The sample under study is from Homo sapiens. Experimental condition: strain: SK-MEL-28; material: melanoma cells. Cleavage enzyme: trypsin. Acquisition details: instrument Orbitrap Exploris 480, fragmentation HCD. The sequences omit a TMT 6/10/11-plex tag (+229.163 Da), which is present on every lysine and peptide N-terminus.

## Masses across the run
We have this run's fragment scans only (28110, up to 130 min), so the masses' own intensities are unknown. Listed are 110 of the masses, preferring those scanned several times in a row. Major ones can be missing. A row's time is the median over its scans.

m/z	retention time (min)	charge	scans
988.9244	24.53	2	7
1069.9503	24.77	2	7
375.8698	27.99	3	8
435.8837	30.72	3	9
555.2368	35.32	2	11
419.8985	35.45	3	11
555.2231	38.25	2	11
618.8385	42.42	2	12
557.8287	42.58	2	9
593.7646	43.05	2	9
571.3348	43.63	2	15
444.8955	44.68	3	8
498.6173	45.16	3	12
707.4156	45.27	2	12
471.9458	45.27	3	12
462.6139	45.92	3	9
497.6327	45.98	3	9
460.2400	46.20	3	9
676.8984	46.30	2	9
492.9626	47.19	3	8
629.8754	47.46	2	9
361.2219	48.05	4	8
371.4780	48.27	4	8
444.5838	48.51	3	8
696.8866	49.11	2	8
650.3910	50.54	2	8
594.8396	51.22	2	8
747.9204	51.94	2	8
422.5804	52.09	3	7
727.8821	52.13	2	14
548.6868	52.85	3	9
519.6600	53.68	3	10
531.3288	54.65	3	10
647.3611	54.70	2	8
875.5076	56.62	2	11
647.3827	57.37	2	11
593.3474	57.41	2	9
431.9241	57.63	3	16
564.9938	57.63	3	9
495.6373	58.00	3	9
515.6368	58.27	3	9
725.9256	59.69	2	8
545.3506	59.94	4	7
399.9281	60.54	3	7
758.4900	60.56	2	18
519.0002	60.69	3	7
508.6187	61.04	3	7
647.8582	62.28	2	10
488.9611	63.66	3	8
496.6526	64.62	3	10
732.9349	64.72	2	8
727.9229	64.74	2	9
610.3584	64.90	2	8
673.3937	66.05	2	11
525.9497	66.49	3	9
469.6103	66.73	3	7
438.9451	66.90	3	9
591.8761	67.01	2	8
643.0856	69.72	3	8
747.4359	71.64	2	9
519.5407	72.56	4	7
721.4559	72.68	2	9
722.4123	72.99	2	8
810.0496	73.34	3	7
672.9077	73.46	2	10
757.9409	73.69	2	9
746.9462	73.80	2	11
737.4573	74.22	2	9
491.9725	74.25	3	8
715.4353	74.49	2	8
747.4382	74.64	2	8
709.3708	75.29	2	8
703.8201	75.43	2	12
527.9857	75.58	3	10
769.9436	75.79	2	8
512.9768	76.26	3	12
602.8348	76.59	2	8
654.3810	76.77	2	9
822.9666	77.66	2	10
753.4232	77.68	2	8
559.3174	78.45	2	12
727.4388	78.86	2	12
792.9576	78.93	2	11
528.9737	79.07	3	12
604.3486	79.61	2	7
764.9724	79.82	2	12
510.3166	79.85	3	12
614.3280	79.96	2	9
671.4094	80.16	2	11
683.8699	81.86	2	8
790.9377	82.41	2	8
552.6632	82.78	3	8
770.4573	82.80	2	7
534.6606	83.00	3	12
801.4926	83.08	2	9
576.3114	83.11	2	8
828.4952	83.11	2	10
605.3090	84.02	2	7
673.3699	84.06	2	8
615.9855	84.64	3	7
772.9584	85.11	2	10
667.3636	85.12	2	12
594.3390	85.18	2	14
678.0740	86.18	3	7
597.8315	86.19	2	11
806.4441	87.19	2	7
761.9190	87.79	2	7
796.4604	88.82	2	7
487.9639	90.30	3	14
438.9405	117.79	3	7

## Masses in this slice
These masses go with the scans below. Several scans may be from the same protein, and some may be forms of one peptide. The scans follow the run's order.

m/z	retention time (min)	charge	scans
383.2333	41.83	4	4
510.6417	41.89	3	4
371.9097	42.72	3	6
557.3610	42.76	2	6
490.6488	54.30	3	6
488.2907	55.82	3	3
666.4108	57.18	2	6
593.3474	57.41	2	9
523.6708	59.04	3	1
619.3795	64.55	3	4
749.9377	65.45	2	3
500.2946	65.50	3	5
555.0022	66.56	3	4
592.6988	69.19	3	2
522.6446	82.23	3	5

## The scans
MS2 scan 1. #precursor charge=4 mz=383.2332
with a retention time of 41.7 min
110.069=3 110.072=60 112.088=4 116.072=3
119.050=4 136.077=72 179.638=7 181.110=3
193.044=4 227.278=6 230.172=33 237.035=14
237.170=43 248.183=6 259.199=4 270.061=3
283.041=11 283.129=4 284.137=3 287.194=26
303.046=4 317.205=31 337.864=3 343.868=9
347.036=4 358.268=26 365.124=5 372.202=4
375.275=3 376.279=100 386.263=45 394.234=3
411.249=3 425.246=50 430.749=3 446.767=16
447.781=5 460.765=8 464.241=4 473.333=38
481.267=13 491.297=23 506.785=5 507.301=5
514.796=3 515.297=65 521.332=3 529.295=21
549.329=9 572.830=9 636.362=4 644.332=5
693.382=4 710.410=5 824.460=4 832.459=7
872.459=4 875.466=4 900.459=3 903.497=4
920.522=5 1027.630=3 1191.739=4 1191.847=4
ID: GVYSGRAHPK
How sure: 0.99
Peak annotations: 110.072 = imm. H | 112.088 = imm. R-NH3 | 136.077 = imm. Y | 230.172 = cleaved tag | 237.170 = y2++ | 259.199 = a1 | 287.194 = b1 | 358.268 = a2 | 372.202 = SGRA internal | 376.279 = y1 | 386.263 = b2 | 425.246 = b6++ | 447.781 = y6++ | 460.765 = b7++ | 473.333 = y2 | 491.297 = y7++ | 521.332 = a3 | 529.295 = b8++ | 549.329 = b3 | 572.830 = y8++ | 636.362 = b4 | 693.382 = b5 | 832.459 = b6-NH3 | 903.497 = b7-NH3 | 920.522 = b7

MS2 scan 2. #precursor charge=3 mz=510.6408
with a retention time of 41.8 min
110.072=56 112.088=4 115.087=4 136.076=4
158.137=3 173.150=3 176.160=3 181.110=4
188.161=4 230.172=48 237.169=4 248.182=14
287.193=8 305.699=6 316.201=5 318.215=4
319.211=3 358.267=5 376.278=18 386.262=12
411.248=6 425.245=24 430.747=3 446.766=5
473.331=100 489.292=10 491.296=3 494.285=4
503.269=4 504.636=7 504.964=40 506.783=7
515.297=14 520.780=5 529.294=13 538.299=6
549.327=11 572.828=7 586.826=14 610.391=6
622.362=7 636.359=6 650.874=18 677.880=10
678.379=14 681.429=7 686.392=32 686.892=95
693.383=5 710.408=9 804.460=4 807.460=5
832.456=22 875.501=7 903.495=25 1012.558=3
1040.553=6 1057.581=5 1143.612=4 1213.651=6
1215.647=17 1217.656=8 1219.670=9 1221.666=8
The same neutral mass as scan 1, at another charge and at about the same time. Recurring here: that scan's b5, b6++, b8++, y1, y2, y2++, y7++ and y8++.
ID: GVYSGRAHPK
How sure: 0.99
Peak annotations: 110.072 = imm. H | 112.088 = imm. R-NH3 | 136.076 = imm. Y | 230.172 = cleaved tag | 237.169 = y2++ | 287.193 = b1 | 305.699 = y3++ | 358.267 = a2 | 376.278 = y1 | 386.262 = b2 | 425.245 = b6++ | 473.331 = y2 | 491.296 = y7++ | 504.636 = parent-H2O+++ | 504.964 = parent-NH3+++ | 520.780 = b8-NH3++ | 529.294 = b8++ | 549.327 = b3 | 572.828 = y8++ | 610.391 = y3 | 622.362 = y9++ | 636.359 = b4 | 681.429 = y4 | 693.383 = b5 | 832.456 = b6-NH3 | 903.495 = b7-NH3 | 1040.553 = b8-NH3 | 1057.581 = b8

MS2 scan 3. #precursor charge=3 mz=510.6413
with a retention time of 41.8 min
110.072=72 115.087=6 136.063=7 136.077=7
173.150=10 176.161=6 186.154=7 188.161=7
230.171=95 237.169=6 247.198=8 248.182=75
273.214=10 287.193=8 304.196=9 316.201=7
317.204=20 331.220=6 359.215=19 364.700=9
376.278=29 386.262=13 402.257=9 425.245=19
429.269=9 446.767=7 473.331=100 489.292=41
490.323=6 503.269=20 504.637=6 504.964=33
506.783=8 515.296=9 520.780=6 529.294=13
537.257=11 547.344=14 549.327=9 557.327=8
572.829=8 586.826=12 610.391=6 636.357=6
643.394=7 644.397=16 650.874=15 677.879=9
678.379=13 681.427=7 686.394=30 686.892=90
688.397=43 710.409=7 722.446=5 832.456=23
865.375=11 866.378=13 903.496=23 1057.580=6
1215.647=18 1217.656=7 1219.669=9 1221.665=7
Same precursor as scan 2 and at about the same time. The peaks in common include that scan's b8, b8++, y1, y2, y2++, y3, y4 and y8++.
ID: GVYSGRAHPK
How sure: 0.99
Peak annotations: 110.072 = imm. H | 136.077 = imm. Y | 230.171 = cleaved tag | 237.169 = y2++ | 287.193 = b1 | 376.278 = y1 | 386.262 = b2 | 425.245 = b6++ | 473.331 = y2 | 504.637 = parent-H2O+++ | 504.964 = parent-NH3+++ | 520.780 = b8-NH3++ | 529.294 = b8++ | 549.327 = b3 | 572.829 = y8++ | 610.391 = y3 | 636.357 = b4 | 681.427 = y4 | 832.456 = b6-NH3 | 903.496 = b7-NH3 | 1057.580 = b8

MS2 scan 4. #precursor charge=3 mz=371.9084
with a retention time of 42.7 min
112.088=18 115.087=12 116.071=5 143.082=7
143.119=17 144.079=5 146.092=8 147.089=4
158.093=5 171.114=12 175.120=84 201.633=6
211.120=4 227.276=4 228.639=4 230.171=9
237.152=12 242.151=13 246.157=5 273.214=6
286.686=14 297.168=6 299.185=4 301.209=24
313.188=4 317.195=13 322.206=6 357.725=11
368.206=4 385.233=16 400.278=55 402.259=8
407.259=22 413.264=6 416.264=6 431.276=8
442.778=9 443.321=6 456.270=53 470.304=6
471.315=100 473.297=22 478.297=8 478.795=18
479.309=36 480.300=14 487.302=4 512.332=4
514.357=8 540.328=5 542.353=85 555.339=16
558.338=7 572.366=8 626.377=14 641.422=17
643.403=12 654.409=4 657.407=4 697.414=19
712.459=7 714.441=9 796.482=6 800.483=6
ID: AVAAVAARR
How sure: 0.99
Peak annotations: 112.088 = imm. R-NH3 | 115.087 = AA-CO internal | 143.082 = AA internal | 143.119 = VA-CO internal | 158.093 = y1-NH3 | 171.114 = VA internal | 175.120 = y1 | 201.633 = y3++ | 228.639 = y4-NH3++ | 230.171 = cleaved tag | 237.152 = y4++ | 242.151 = VAA internal | 273.214 = a1 | 286.686 = y5++ | 299.185 = AAR internal | 301.209 = b1 | 313.188 = AAVA internal | 322.206 = y6++ | 357.725 = y7++ | 385.233 = y3-NH3 | 400.278 = b2 | 402.259 = y3 | 407.259 = y8++ | 443.321 = a3 | 456.270 = y4-NH3 | 470.304 = b8++ | 471.315 = b3 | 473.297 = y4 | 514.357 = a4 | 542.353 = b4 | 555.339 = y5-NH3 | 572.366 = y5 | 626.377 = y6-NH3 | 641.422 = b5 | 643.403 = y6 | 697.414 = y7-NH3 | 712.459 = b6 | 714.441 = y7 | 796.482 = y8-NH3

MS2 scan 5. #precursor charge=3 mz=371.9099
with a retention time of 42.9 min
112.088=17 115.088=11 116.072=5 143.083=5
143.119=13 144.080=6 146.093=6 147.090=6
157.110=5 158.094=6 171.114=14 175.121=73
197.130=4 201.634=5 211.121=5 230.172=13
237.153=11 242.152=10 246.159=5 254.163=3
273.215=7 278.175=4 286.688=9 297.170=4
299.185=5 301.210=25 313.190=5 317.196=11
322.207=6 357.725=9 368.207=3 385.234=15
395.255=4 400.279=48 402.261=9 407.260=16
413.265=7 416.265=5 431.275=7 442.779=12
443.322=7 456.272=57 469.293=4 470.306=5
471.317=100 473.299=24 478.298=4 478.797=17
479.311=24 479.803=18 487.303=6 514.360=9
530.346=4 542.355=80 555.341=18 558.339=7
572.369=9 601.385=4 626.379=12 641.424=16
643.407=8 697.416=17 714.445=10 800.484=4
Same precursor as scan 4 and at about the same time. The peaks in common include scan 4's y4++, y5, y5++, y6, y6++, y7, y7++ and y8++.
ID: AVAAVAARR
How sure: 0.99
Peak annotations: 112.088 = imm. R-NH3 | 115.088 = AA-CO internal | 143.083 = AA internal | 143.119 = VA-CO internal | 157.110 = y1-H2O | 158.094 = y1-NH3 | 171.114 = VA internal | 175.121 = y1 | 201.634 = y3++ | 230.172 = cleaved tag | 237.153 = y4++ | 242.152 = VAA internal | 273.215 = a1 | 278.175 = y5-NH3++ | 286.688 = y5++ | 299.185 = AAR internal | 301.210 = b1 | 313.190 = AAVA internal | 322.207 = y6++ | 357.725 = y7++ | 385.234 = y3-NH3 | 400.279 = b2 | 402.261 = y3 | 407.260 = y8++ | 443.322 = a3 | 456.272 = y4-NH3 | 470.306 = b8++ | 471.317 = b3 | 473.299 = y4 | 514.360 = a4 | 542.355 = b4 | 555.341 = y5-NH3 | 572.369 = y5 | 626.379 = y6-NH3 | 641.424 = b5 | 643.407 = y6 | 697.416 = y7-NH3 | 714.445 = y7

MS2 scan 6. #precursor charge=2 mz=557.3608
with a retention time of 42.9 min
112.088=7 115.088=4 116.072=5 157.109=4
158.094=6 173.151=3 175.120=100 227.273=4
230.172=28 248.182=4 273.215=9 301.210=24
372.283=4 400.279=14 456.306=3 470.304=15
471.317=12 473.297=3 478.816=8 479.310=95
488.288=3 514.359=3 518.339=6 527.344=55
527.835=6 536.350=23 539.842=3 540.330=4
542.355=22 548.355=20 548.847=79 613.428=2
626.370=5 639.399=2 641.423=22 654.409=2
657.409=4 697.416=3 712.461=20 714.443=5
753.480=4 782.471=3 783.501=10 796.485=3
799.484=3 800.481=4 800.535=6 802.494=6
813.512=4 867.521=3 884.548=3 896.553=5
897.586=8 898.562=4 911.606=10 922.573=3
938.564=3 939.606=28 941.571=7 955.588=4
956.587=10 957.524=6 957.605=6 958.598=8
Same neutral mass as scan 5, at another charge and at about the same time. Recurring here: that scan's b2, b3, b4, b5, b8++, y1, y4 and y7.
ID: AVAAVAARR
How sure: 0.99
Peak annotations: 112.088 = imm. R-NH3 | 157.109 = y1-H2O | 158.094 = y1-NH3 | 175.120 = y1 | 230.172 = cleaved tag | 273.215 = a1 | 301.210 = b1 | 372.283 = a2 | 400.279 = b2 | 470.304 = b8++ | 471.317 = b3 | 473.297 = y4 | 514.359 = a4 | 542.355 = b4 | 548.355 = parent-H2O++ | 548.847 = parent-NH3++ | 613.428 = a5 | 641.423 = b5 | 697.416 = y7-NH3 | 712.461 = b6 | 714.443 = y7 | 783.501 = b7 | 796.485 = y8-NH3 | 813.512 = y8 | 911.606 = a8 | 922.573 = b8-NH3 | 939.606 = b8

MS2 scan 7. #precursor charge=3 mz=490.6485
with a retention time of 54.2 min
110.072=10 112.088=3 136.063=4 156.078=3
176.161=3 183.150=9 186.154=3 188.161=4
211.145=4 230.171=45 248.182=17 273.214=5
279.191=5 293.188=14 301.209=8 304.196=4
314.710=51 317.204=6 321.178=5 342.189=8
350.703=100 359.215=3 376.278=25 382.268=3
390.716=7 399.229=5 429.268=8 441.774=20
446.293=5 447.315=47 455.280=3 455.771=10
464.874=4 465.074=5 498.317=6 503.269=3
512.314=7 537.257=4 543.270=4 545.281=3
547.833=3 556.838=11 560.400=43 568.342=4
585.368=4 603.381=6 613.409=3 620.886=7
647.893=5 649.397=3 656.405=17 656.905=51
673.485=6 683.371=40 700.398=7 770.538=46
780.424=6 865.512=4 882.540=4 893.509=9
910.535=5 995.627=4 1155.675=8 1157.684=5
ID: AQRDPIIAK
How sure: 0.99
Peak annotations: 112.088 = imm. R-NH3 | 183.150 = PI-CO internal | 211.145 = PI internal | 230.171 = cleaved tag | 273.214 = a1 | 293.188 = b3++ | 301.209 = b1 | 342.189 = b4-NH3++ | 350.703 = b4++ | 376.278 = y1 | 390.716 = b5-NH3++ | 399.229 = b5++ | 429.268 = b2 | 447.315 = y2 | 455.771 = b6++ | 512.314 = b7++ | 547.833 = b8++ | 560.400 = y3 | 568.342 = b3-NH3 | 585.368 = b3 | 673.485 = y4 | 683.371 = b4-NH3 | 700.398 = b4 | 770.538 = y5 | 780.424 = b5-NH3 | 882.540 = a6 | 893.509 = b6-NH3 | 910.535 = b6

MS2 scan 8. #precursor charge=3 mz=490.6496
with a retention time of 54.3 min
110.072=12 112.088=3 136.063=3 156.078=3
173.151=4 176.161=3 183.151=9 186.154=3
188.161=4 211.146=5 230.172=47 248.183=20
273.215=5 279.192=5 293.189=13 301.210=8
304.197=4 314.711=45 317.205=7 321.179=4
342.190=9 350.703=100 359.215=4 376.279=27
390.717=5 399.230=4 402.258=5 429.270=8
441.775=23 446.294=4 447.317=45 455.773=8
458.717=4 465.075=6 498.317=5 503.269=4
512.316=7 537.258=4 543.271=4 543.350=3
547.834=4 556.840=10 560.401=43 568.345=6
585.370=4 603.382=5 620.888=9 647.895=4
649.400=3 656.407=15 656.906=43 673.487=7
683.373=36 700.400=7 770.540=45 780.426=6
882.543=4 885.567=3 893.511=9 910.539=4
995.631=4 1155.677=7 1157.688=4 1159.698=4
Same precursor as scan 7 and at about the same time. The peaks in common include scan 7's b6++, b7++, b8++, y1, y2, y3, y4 and y5.
ID: AQRDPIIAK
How sure: 0.99
Peak annotations: 112.088 = imm. R-NH3 | 183.151 = PI-CO internal | 211.146 = PI internal | 230.172 = cleaved tag | 273.215 = a1 | 293.189 = b3++ | 301.210 = b1 | 342.190 = b4-NH3++ | 350.703 = b4++ | 376.279 = y1 | 390.717 = b5-NH3++ | 399.230 = b5++ | 429.270 = b2 | 447.317 = y2 | 455.773 = b6++ | 512.316 = b7++ | 547.834 = b8++ | 560.401 = y3 | 568.345 = b3-NH3 | 585.370 = b3 | 673.487 = y4 | 683.373 = b4-NH3 | 700.400 = b4 | 770.540 = y5 | 780.426 = b5-NH3 | 882.543 = a6 | 885.567 = y6 | 893.511 = b6-NH3 | 910.539 = b6

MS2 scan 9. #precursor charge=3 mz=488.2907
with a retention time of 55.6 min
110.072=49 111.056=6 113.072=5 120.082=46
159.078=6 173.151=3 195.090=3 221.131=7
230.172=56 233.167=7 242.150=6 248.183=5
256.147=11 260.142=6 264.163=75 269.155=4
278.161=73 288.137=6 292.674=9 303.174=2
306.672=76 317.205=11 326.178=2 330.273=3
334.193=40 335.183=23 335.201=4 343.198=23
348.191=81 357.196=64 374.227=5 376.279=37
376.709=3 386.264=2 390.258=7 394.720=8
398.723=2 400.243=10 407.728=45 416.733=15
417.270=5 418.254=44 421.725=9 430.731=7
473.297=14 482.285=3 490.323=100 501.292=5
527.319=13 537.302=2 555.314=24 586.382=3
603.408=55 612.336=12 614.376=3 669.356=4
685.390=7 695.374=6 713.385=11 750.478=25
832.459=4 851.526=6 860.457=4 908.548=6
ID: STHGTFLNK
How sure: 0.99
Peak annotations: 110.072 = imm. H | 120.082 = imm. F | 159.078 = GT internal | 195.090 = HG internal | 230.172 = cleaved tag | 269.155 = b3-H2O++ | 278.161 = b3++ | 306.672 = b4++ | 317.205 = b1 | 348.191 = b5-H2O++ | 357.196 = b5++ | 376.279 = y1 | 390.258 = a2 | 400.243 = b2-H2O | 418.254 = b2 | 421.725 = b6-H2O++ | 430.731 = b6++ | 473.297 = y2-NH3 | 482.285 = parent-H2O+++ | 490.323 = y2 | 527.319 = a3 | 537.302 = b3-H2O | 555.314 = b3 | 586.382 = y3-NH3 | 603.408 = y3 | 612.336 = b4 | 685.390 = a5 | 695.374 = b5-H2O | 713.385 = b5 | 750.478 = y4 | 832.459 = a6 | 851.526 = y5 | 860.457 = b6 | 908.548 = y6

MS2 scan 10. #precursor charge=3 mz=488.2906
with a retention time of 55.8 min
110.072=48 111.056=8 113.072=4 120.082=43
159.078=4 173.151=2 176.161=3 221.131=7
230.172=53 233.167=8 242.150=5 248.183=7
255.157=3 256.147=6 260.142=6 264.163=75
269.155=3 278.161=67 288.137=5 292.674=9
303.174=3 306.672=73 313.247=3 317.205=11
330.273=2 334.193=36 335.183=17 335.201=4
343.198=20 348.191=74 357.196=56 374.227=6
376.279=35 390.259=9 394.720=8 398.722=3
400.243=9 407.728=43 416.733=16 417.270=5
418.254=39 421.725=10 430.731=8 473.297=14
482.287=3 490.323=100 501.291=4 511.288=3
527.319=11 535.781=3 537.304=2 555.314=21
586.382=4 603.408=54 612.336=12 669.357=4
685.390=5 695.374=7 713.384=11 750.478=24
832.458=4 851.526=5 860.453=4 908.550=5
The same precursor as scan 9 and at about the same time. Shared peaks include that scan's b6, b6++, y1, y2, y3, y4, y5 and y6.
ID: STHGTFLNK
How sure: 0.99
Peak annotations: 110.072 = imm. H | 120.082 = imm. F | 159.078 = GT internal | 230.172 = cleaved tag | 269.155 = b3-H2O++ | 278.161 = b3++ | 306.672 = b4++ | 317.205 = b1 | 348.191 = b5-H2O++ | 357.196 = b5++ | 376.279 = y1 | 390.259 = a2 | 400.243 = b2-H2O | 418.254 = b2 | 421.725 = b6-H2O++ | 430.731 = b6++ | 473.297 = y2-NH3 | 482.287 = parent-H2O+++ | 490.323 = y2 | 527.319 = a3 | 535.781 = b8-NH3++ | 537.304 = b3-H2O | 555.314 = b3 | 586.382 = y3-NH3 | 603.408 = y3 | 612.336 = b4 | 685.390 = a5 | 695.374 = b5-H2O | 713.384 = b5 | 750.478 = y4 | 832.458 = a6 | 851.526 = y5 | 860.453 = b6 | 908.550 = y6

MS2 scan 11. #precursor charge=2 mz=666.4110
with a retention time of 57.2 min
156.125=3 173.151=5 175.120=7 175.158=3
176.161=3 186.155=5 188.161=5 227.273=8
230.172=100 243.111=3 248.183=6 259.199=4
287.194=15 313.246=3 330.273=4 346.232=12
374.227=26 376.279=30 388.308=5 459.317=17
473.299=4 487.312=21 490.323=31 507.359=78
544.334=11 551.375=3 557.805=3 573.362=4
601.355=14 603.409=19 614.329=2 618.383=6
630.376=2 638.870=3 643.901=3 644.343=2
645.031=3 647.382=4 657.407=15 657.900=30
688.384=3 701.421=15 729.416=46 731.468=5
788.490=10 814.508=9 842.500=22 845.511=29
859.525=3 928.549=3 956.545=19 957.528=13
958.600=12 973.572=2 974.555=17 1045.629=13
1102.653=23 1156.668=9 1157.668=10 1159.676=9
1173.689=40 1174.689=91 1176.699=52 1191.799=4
ID: GSLGGQINK
How sure: 0.99
Peak annotations: 230.172 = cleaved tag | 243.111 = GGQ internal | 259.199 = a1 | 287.194 = b1 | 346.232 = a2 | 374.227 = b2 | 376.279 = y1 | 459.317 = a3 | 473.299 = y2-NH3 | 487.312 = b3 | 490.323 = y2 | 544.334 = b4 | 573.362 = a5 | 601.355 = b5 | 603.409 = y3 | 657.407 = parent-H2O++ | 657.900 = parent-NH3++ | 701.421 = a6 | 729.416 = b6 | 731.468 = y4 | 788.490 = y5 | 814.508 = a7 | 842.500 = b7 | 845.511 = y6 | 928.549 = a8 | 956.545 = b8 | 958.600 = y7 | 1045.629 = y8

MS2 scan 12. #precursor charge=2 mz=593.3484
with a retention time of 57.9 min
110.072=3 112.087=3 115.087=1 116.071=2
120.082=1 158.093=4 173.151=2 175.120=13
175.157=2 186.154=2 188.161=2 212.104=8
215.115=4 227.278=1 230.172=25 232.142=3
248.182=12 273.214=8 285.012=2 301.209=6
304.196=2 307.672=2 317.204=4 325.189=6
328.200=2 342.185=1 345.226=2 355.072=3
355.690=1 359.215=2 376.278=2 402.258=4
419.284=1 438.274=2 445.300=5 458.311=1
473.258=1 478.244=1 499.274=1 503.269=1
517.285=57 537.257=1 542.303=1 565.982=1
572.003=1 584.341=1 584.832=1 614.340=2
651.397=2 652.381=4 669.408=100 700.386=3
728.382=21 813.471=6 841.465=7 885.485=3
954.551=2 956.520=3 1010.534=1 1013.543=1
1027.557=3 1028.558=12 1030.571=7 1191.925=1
ID: ATDPNILGR
How sure: 0.99
Peak annotations: 112.087 = imm. R-NH3 | 158.093 = y1-NH3 | 175.120 = y1 | 212.104 = PN internal | 215.115 = y2-NH3 | 230.172 = cleaved tag | 232.142 = y2 | 273.214 = a1 | 301.209 = b1 | 325.189 = PNI internal | 328.200 = y3-NH3 | 345.226 = y3 | 402.258 = b2 | 438.274 = PNIL internal | 458.311 = y4 | 499.274 = b3-H2O | 517.285 = b3 | 584.341 = parent-H2O++ | 584.832 = parent-NH3++ | 614.340 = b4 | 652.381 = y6-NH3 | 669.408 = y6 | 700.386 = a5 | 728.382 = b5 | 813.471 = a6 | 841.465 = b6 | 885.485 = y8 | 954.551 = b7

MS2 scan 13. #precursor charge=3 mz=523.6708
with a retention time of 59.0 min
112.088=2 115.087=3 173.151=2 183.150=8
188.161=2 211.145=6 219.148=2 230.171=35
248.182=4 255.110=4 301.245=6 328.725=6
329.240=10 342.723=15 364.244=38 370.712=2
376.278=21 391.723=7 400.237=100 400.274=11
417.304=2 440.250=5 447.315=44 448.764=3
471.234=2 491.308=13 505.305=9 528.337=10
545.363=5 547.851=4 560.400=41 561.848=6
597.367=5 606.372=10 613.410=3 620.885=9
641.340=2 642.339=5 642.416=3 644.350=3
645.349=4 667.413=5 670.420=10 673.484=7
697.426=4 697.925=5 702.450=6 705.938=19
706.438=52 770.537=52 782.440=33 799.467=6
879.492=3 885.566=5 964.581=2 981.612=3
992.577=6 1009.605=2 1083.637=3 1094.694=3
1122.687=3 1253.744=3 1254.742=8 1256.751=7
Against scan 8, this peptide measures about 99.06 Da heavier. Shared peaks include that scan's y1, y2, y3, y4, y5 and y6. Shifted by that mass, divided by the ion's charge: scan 8's b1 to 400.274 (b2 here), b2 to 528.337 (b3 here), b3++ to 342.723 (b4++ here), b4 to 799.467 (b5 here), b4++ to 400.237 (b5++ here).
ID: VAQRDPIIAK
How sure: 0.99
Peak annotations: 112.088 = imm. R-NH3 | 183.150 = PI-CO internal | 211.145 = PI internal | 230.171 = cleaved tag | 301.245 = a1 | 329.240 = b1 | 342.723 = b4++ | 376.278 = y1 | 391.723 = b5-NH3++ | 400.237 = b5++ | 400.274 = b2 | 440.250 = b6-NH3++ | 447.315 = y2 | 448.764 = b6++ | 471.234 = AQRD internal | 505.305 = b7++ | 528.337 = b3 | 560.400 = y3 | 561.848 = b8++ | 597.367 = b9++ | 620.885 = y9++ | 667.413 = b4-NH3 | 673.484 = y4 | 770.537 = y5 | 782.440 = b5-NH3 | 799.467 = b5 | 879.492 = b6-NH3 | 885.566 = y6 | 981.612 = a7 | 992.577 = b7-NH3 | 1009.605 = b7 | 1094.694 = a8 | 1122.687 = b8

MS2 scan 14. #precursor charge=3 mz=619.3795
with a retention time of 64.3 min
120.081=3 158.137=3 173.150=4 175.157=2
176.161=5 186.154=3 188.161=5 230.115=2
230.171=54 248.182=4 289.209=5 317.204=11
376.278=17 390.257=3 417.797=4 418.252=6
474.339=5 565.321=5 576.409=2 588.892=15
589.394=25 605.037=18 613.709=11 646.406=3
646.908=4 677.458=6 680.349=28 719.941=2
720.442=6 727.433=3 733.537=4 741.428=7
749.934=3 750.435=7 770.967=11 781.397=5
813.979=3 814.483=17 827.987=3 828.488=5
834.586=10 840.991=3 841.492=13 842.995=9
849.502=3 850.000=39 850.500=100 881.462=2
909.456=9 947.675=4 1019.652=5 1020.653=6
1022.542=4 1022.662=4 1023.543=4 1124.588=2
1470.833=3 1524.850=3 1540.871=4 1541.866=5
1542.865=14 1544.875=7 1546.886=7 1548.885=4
ID: STFDTQITKK
How sure: 0.99
Peak annotations: 120.081 = imm. F | 230.171 = cleaved tag | 289.209 = a1 | 317.204 = b1 | 376.278 = y1 | 390.257 = a2 | 417.797 = y3++ | 418.252 = b2 | 474.339 = y4++ | 565.321 = b3 | 588.892 = y6++ | 613.709 = parent-NH3+++ | 646.406 = y7++ | 646.908 = y7++ isotope | 680.349 = b4 | 719.941 = y8++ | 733.537 = y2 | 781.397 = b5 | 834.586 = y3 | 881.462 = a6 | 909.456 = b6 | 947.675 = y4 | 1022.542 = b7 | 1023.543 = b7 isotope

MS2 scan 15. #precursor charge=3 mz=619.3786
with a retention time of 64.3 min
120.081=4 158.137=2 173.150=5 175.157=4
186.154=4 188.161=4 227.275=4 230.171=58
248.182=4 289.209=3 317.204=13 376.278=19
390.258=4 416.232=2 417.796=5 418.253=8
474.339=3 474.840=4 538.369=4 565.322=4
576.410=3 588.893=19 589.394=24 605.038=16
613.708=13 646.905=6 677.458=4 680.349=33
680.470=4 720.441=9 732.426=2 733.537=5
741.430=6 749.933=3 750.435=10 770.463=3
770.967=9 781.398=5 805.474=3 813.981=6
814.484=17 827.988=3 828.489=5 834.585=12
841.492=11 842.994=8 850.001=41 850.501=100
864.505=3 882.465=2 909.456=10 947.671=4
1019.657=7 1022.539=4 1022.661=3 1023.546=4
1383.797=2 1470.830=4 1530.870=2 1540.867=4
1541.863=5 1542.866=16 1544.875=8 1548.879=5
The same precursor as scan 14 and at about the same time. The peaks in common include that scan's b7, y1, y2, y3, y3++, y4, y4++ and y6++.
ID: STFDTQITKK
How sure: 0.99
Peak annotations: 120.081 = imm. F | 230.171 = cleaved tag | 289.209 = a1 | 317.204 = b1 | 376.278 = y1 | 390.258 = a2 | 417.796 = y3++ | 418.253 = b2 | 474.339 = y4++ | 538.369 = y5++ | 565.322 = b3 | 588.893 = y6++ | 589.394 = y6++ isotope | 613.708 = parent-NH3+++ | 680.349 = b4 | 733.537 = y2 | 770.463 = y9++ | 781.398 = b5 | 834.585 = y3 | 909.456 = b6 | 947.671 = y4 | 1022.539 = b7 | 1023.546 = b7 isotope

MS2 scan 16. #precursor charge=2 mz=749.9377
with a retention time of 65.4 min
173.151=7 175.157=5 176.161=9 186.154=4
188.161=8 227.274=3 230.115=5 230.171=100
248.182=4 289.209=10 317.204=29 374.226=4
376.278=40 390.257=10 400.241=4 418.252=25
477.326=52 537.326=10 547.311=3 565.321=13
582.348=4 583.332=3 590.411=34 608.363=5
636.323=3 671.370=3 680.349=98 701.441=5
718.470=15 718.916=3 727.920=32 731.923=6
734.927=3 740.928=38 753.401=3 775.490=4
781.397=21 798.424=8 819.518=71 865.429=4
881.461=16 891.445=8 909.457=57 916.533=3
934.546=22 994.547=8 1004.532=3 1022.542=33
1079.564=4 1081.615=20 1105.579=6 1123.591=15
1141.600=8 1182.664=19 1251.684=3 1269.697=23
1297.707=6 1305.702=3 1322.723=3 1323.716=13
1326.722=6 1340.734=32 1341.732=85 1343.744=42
Relative to scan 15, this peptide measures about 357.25 Da lighter. Shared peaks include that scan's b1, b2, b3, b4, b5, b6, b7 and y1. Shifted by that mass: scan 15's y3 to 477.326 (y2 here), y4 to 590.411 (y3 here).
ID: STFDTQITK
How sure: 0.99
Peak annotations: 230.115 = TQ internal | 230.171 = cleaved tag | 289.209 = a1 | 317.204 = b1 | 376.278 = y1 | 390.257 = a2 | 400.241 = b2-H2O | 418.252 = b2 | 477.326 = y2 | 537.326 = a3 | 547.311 = b3-H2O | 565.321 = b3 | 590.411 = y3 | 680.349 = b4 | 701.441 = y4-NH3 | 718.470 = y4 | 740.928 = parent-H2O++ | 753.401 = a5 | 781.397 = b5 | 819.518 = y5 | 881.461 = a6 | 891.445 = b6-H2O | 909.457 = b6 | 916.533 = y6-H2O | 934.546 = y6 | 994.547 = a7 | 1004.532 = b7-H2O | 1022.542 = b7 | 1081.615 = y7 | 1105.579 = b8-H2O | 1123.591 = b8 | 1182.664 = y8

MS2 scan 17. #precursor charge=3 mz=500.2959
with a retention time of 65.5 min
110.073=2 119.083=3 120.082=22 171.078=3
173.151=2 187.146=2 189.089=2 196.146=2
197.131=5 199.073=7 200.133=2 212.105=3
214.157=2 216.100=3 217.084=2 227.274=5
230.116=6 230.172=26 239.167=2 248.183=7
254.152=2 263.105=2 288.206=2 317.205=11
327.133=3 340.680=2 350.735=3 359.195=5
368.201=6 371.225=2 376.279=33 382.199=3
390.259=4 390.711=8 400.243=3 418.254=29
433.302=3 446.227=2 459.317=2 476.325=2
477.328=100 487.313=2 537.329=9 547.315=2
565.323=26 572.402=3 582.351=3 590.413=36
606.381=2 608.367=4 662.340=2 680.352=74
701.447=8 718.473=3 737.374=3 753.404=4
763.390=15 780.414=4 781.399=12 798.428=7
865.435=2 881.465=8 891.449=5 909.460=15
The same neutral mass as scan 16, in a different charge state and at about the same time. Shared peaks include that scan's b3, b4, b5, b6, y1, y2, y3 and y4.
ID: STFDTQITK
How sure: 0.99
Peak annotations: 120.082 = imm. F | 189.089 = DT-CO internal | 199.073 = DT-H2O internal | 212.105 = TQ-H2O internal | 217.084 = DT internal | 230.116 = TQ internal | 230.172 = cleaved tag | 239.167 = y2++ | 263.105 = FD internal | 317.205 = b1 | 350.735 = y4-H2O++ | 376.279 = y1 | 390.259 = a2 | 400.243 = b2-H2O | 418.254 = b2 | 459.317 = y2-H2O | 477.328 = y2 | 537.329 = a3 | 547.315 = b3-H2O | 565.323 = b3 | 572.402 = y3-H2O | 590.413 = y3 | 662.340 = b4-H2O | 680.352 = b4 | 701.447 = y4-NH3 | 718.473 = y4 | 753.404 = a5 | 763.390 = b5-H2O | 781.399 = b5 | 881.465 = a6 | 891.449 = b6-H2O | 909.460 = b6

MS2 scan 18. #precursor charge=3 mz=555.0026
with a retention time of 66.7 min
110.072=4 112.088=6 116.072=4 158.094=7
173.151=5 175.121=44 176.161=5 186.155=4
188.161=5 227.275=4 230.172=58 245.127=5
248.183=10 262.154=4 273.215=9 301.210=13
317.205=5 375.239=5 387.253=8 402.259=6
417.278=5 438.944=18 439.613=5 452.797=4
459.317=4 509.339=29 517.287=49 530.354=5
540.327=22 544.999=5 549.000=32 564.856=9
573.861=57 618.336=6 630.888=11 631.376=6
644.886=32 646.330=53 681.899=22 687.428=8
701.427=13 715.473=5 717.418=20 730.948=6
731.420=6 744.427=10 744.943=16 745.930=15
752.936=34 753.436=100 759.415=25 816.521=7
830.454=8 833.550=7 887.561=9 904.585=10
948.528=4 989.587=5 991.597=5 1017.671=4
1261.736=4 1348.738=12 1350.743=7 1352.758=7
ID: ATDELATKLSR
How sure: 0.99
Peak annotations: 112.088 = imm. R-NH3 | 158.094 = y1-NH3 | 175.121 = y1 | 230.172 = cleaved tag | 245.127 = y2-NH3 | 262.154 = y2 | 273.215 = a1 | 301.210 = b1 | 375.239 = y3 | 402.259 = b2 | 417.278 = y5++ | 452.797 = y6++ | 459.317 = TK internal | 509.339 = y7++ | 517.287 = b3 | 530.354 = ATK internal | 549.000 = parent-H2O+++ | 564.856 = y8-H2O++ | 573.861 = y8++ | 618.336 = a4 | 631.376 = y9++ | 644.886 = b8++ | 646.330 = b4 | 681.899 = y10++ | 701.427 = b9++ | 715.473 = y4-NH3 | 731.420 = a5 | 744.943 = b10++ | 759.415 = b5 | 816.521 = y5-NH3 | 830.454 = b6 | 833.550 = y5 | 887.561 = y6-NH3 | 904.585 = y6 | 1017.671 = y7 | 1261.736 = y9

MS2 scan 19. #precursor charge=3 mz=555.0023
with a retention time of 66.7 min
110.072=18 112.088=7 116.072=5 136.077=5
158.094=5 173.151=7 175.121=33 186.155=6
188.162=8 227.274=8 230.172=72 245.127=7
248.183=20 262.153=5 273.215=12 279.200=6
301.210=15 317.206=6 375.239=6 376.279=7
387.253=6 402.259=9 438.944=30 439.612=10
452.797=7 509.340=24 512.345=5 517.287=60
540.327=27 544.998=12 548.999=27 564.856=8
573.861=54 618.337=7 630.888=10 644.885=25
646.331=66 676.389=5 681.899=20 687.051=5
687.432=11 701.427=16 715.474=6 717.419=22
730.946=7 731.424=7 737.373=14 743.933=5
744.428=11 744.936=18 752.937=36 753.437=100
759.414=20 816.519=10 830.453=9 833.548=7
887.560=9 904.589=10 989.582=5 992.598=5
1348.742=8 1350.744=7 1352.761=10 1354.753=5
Same precursor as scan 18 and at about the same time. Recurring here: scan 18's y2, y3, y5, y6, y6++, y7++, y8++ and y10++.
ID: ATDELATKLSR
How sure: 0.99
Peak annotations: 112.088 = imm. R-NH3 | 158.094 = y1-NH3 | 175.121 = y1 | 230.172 = cleaved tag | 245.127 = y2-NH3 | 262.153 = y2 | 273.215 = a1 | 301.210 = b1 | 375.239 = y3 | 402.259 = b2 | 452.797 = y6++ | 509.340 = y7++ | 517.287 = b3 | 548.999 = parent-H2O+++ | 564.856 = y8-H2O++ | 573.861 = y8++ | 618.337 = a4 | 644.885 = b8++ | 646.331 = b4 | 681.899 = y10++ | 701.427 = b9++ | 715.474 = y4-NH3 | 731.424 = a5 | 759.414 = b5 | 816.519 = y5-NH3 | 830.453 = b6 | 833.548 = y5 | 887.560 = y6-NH3 | 904.589 = y6

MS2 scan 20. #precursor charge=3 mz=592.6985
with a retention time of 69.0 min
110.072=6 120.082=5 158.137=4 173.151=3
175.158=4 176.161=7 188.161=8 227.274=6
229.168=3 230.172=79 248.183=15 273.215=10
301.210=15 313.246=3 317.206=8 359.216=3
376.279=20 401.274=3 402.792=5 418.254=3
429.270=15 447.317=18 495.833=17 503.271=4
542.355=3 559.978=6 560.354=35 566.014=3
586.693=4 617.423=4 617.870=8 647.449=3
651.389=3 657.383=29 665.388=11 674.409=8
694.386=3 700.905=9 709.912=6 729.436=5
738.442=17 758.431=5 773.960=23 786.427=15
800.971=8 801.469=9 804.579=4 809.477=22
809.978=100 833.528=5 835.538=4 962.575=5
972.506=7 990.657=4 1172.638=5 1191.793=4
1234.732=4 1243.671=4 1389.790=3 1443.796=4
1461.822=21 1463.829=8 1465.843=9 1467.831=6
ID: AQLDEWKAK
How sure: 0.99
Peak annotations: 230.172 = cleaved tag | 273.215 = a1 | 301.210 = b1 | 376.279 = y1 | 401.274 = a2 | 402.792 = y3++ | 429.270 = b2 | 447.317 = y2 | 495.833 = y4++ | 542.355 = b3 | 560.354 = y5++ | 586.693 = parent-H2O+++ | 617.870 = y6++ | 657.383 = b4 | 665.388 = b7++ | 674.409 = y7++ | 700.905 = b8++ | 729.436 = y8-H2O++ | 738.442 = y8++ | 758.431 = a5 | 786.427 = b5 | 804.579 = y3 | 972.506 = b6 | 990.657 = y4 | 1234.732 = y6

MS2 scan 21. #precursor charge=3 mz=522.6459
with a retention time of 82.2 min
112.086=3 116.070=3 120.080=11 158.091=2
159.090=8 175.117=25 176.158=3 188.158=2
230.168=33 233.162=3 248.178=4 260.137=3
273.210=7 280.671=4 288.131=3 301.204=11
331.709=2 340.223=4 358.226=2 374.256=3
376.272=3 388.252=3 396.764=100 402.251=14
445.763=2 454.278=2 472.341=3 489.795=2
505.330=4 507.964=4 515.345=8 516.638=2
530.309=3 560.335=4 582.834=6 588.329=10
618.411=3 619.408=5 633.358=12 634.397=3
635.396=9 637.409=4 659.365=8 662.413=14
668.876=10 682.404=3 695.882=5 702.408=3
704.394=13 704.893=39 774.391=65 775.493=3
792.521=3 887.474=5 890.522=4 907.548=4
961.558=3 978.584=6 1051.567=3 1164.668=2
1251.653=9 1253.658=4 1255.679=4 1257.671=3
ID: SGSTLDGVSRK isolated at M+1
How sure: 0.45
Other candidates: other (0.55)
Peak annotations: 112.086 = imm. R-NH3 | 230.168 = cleaved tag | 301.204 = y3-H2O++ | 376.272 = y1 | 388.252 = y5++ | 445.763 = y6++ | 515.345 = y2-NH3 | 619.408 = y3 | 775.493 = y5 | 890.522 = y6

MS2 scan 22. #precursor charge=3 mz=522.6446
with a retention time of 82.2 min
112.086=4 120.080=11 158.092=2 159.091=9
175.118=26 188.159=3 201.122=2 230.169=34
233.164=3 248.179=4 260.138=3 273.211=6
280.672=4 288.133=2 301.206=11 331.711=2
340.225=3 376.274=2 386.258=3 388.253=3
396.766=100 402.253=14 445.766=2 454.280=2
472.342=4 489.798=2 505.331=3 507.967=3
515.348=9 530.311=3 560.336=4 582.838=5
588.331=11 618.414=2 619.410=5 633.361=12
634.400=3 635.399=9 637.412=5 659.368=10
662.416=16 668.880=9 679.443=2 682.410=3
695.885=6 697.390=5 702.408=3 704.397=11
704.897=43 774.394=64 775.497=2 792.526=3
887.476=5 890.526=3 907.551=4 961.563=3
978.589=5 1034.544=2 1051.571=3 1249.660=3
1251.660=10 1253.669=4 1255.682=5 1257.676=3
ID: SGSTLDGVSRK isolated at M+1
How sure: 0.45
Other candidates: other (0.55)
Peak annotations: 112.086 = imm. R-NH3 | 230.169 = cleaved tag | 301.206 = y3-H2O++ | 376.274 = y1 | 388.253 = y5++ | 445.766 = y6++ | 515.348 = y2-NH3 | 619.410 = y3 | 775.497 = y5 | 890.526 = y6

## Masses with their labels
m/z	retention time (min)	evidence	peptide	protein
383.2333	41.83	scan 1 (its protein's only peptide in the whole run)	GVYSGRAHPK	CAPS (rests on one peptide)
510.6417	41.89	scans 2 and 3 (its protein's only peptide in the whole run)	GVYSGRAHPK	CAPS (rests on one peptide)
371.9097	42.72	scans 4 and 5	AVAAVAARR	GANAB
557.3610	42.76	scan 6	AVAAVAARR	GANAB
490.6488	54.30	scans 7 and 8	AQRDPIIAK	PRKDC
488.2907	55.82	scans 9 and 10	STHGTFLNK	SLC4A1AP
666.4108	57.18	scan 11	GSLGGQINK	PRKDC
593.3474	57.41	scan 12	ATDPNILGR	PRKDC
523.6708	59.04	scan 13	VAQRDPIIAK	PRKDC
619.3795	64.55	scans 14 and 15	STFDTQITKK	PRKDC
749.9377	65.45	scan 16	STFDTQITK	PRKDC
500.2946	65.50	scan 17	STFDTQITK	PRKDC
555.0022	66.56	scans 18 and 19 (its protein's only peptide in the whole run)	ATDELATKLSR	EFHD2 (rests on one peptide)
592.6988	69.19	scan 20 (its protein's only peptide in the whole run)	AQLDEWKAK	RBM25 (rests on one peptide)
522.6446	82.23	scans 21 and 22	SGSTLDGVSRK isolated at M+1 (only a guess)	SLC4A1AP, if the peptide is right

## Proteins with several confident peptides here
- Scans 7, 8, 11, 12, 13, 14, 15, 16 and 17: 6 peptides of DNA-dependent protein kinase catalytic subunit (PRKDC, P78527). These scans cover residues 860-868, 1861-1870, 2797-2806 and 4111-4119 of its 4128 residues.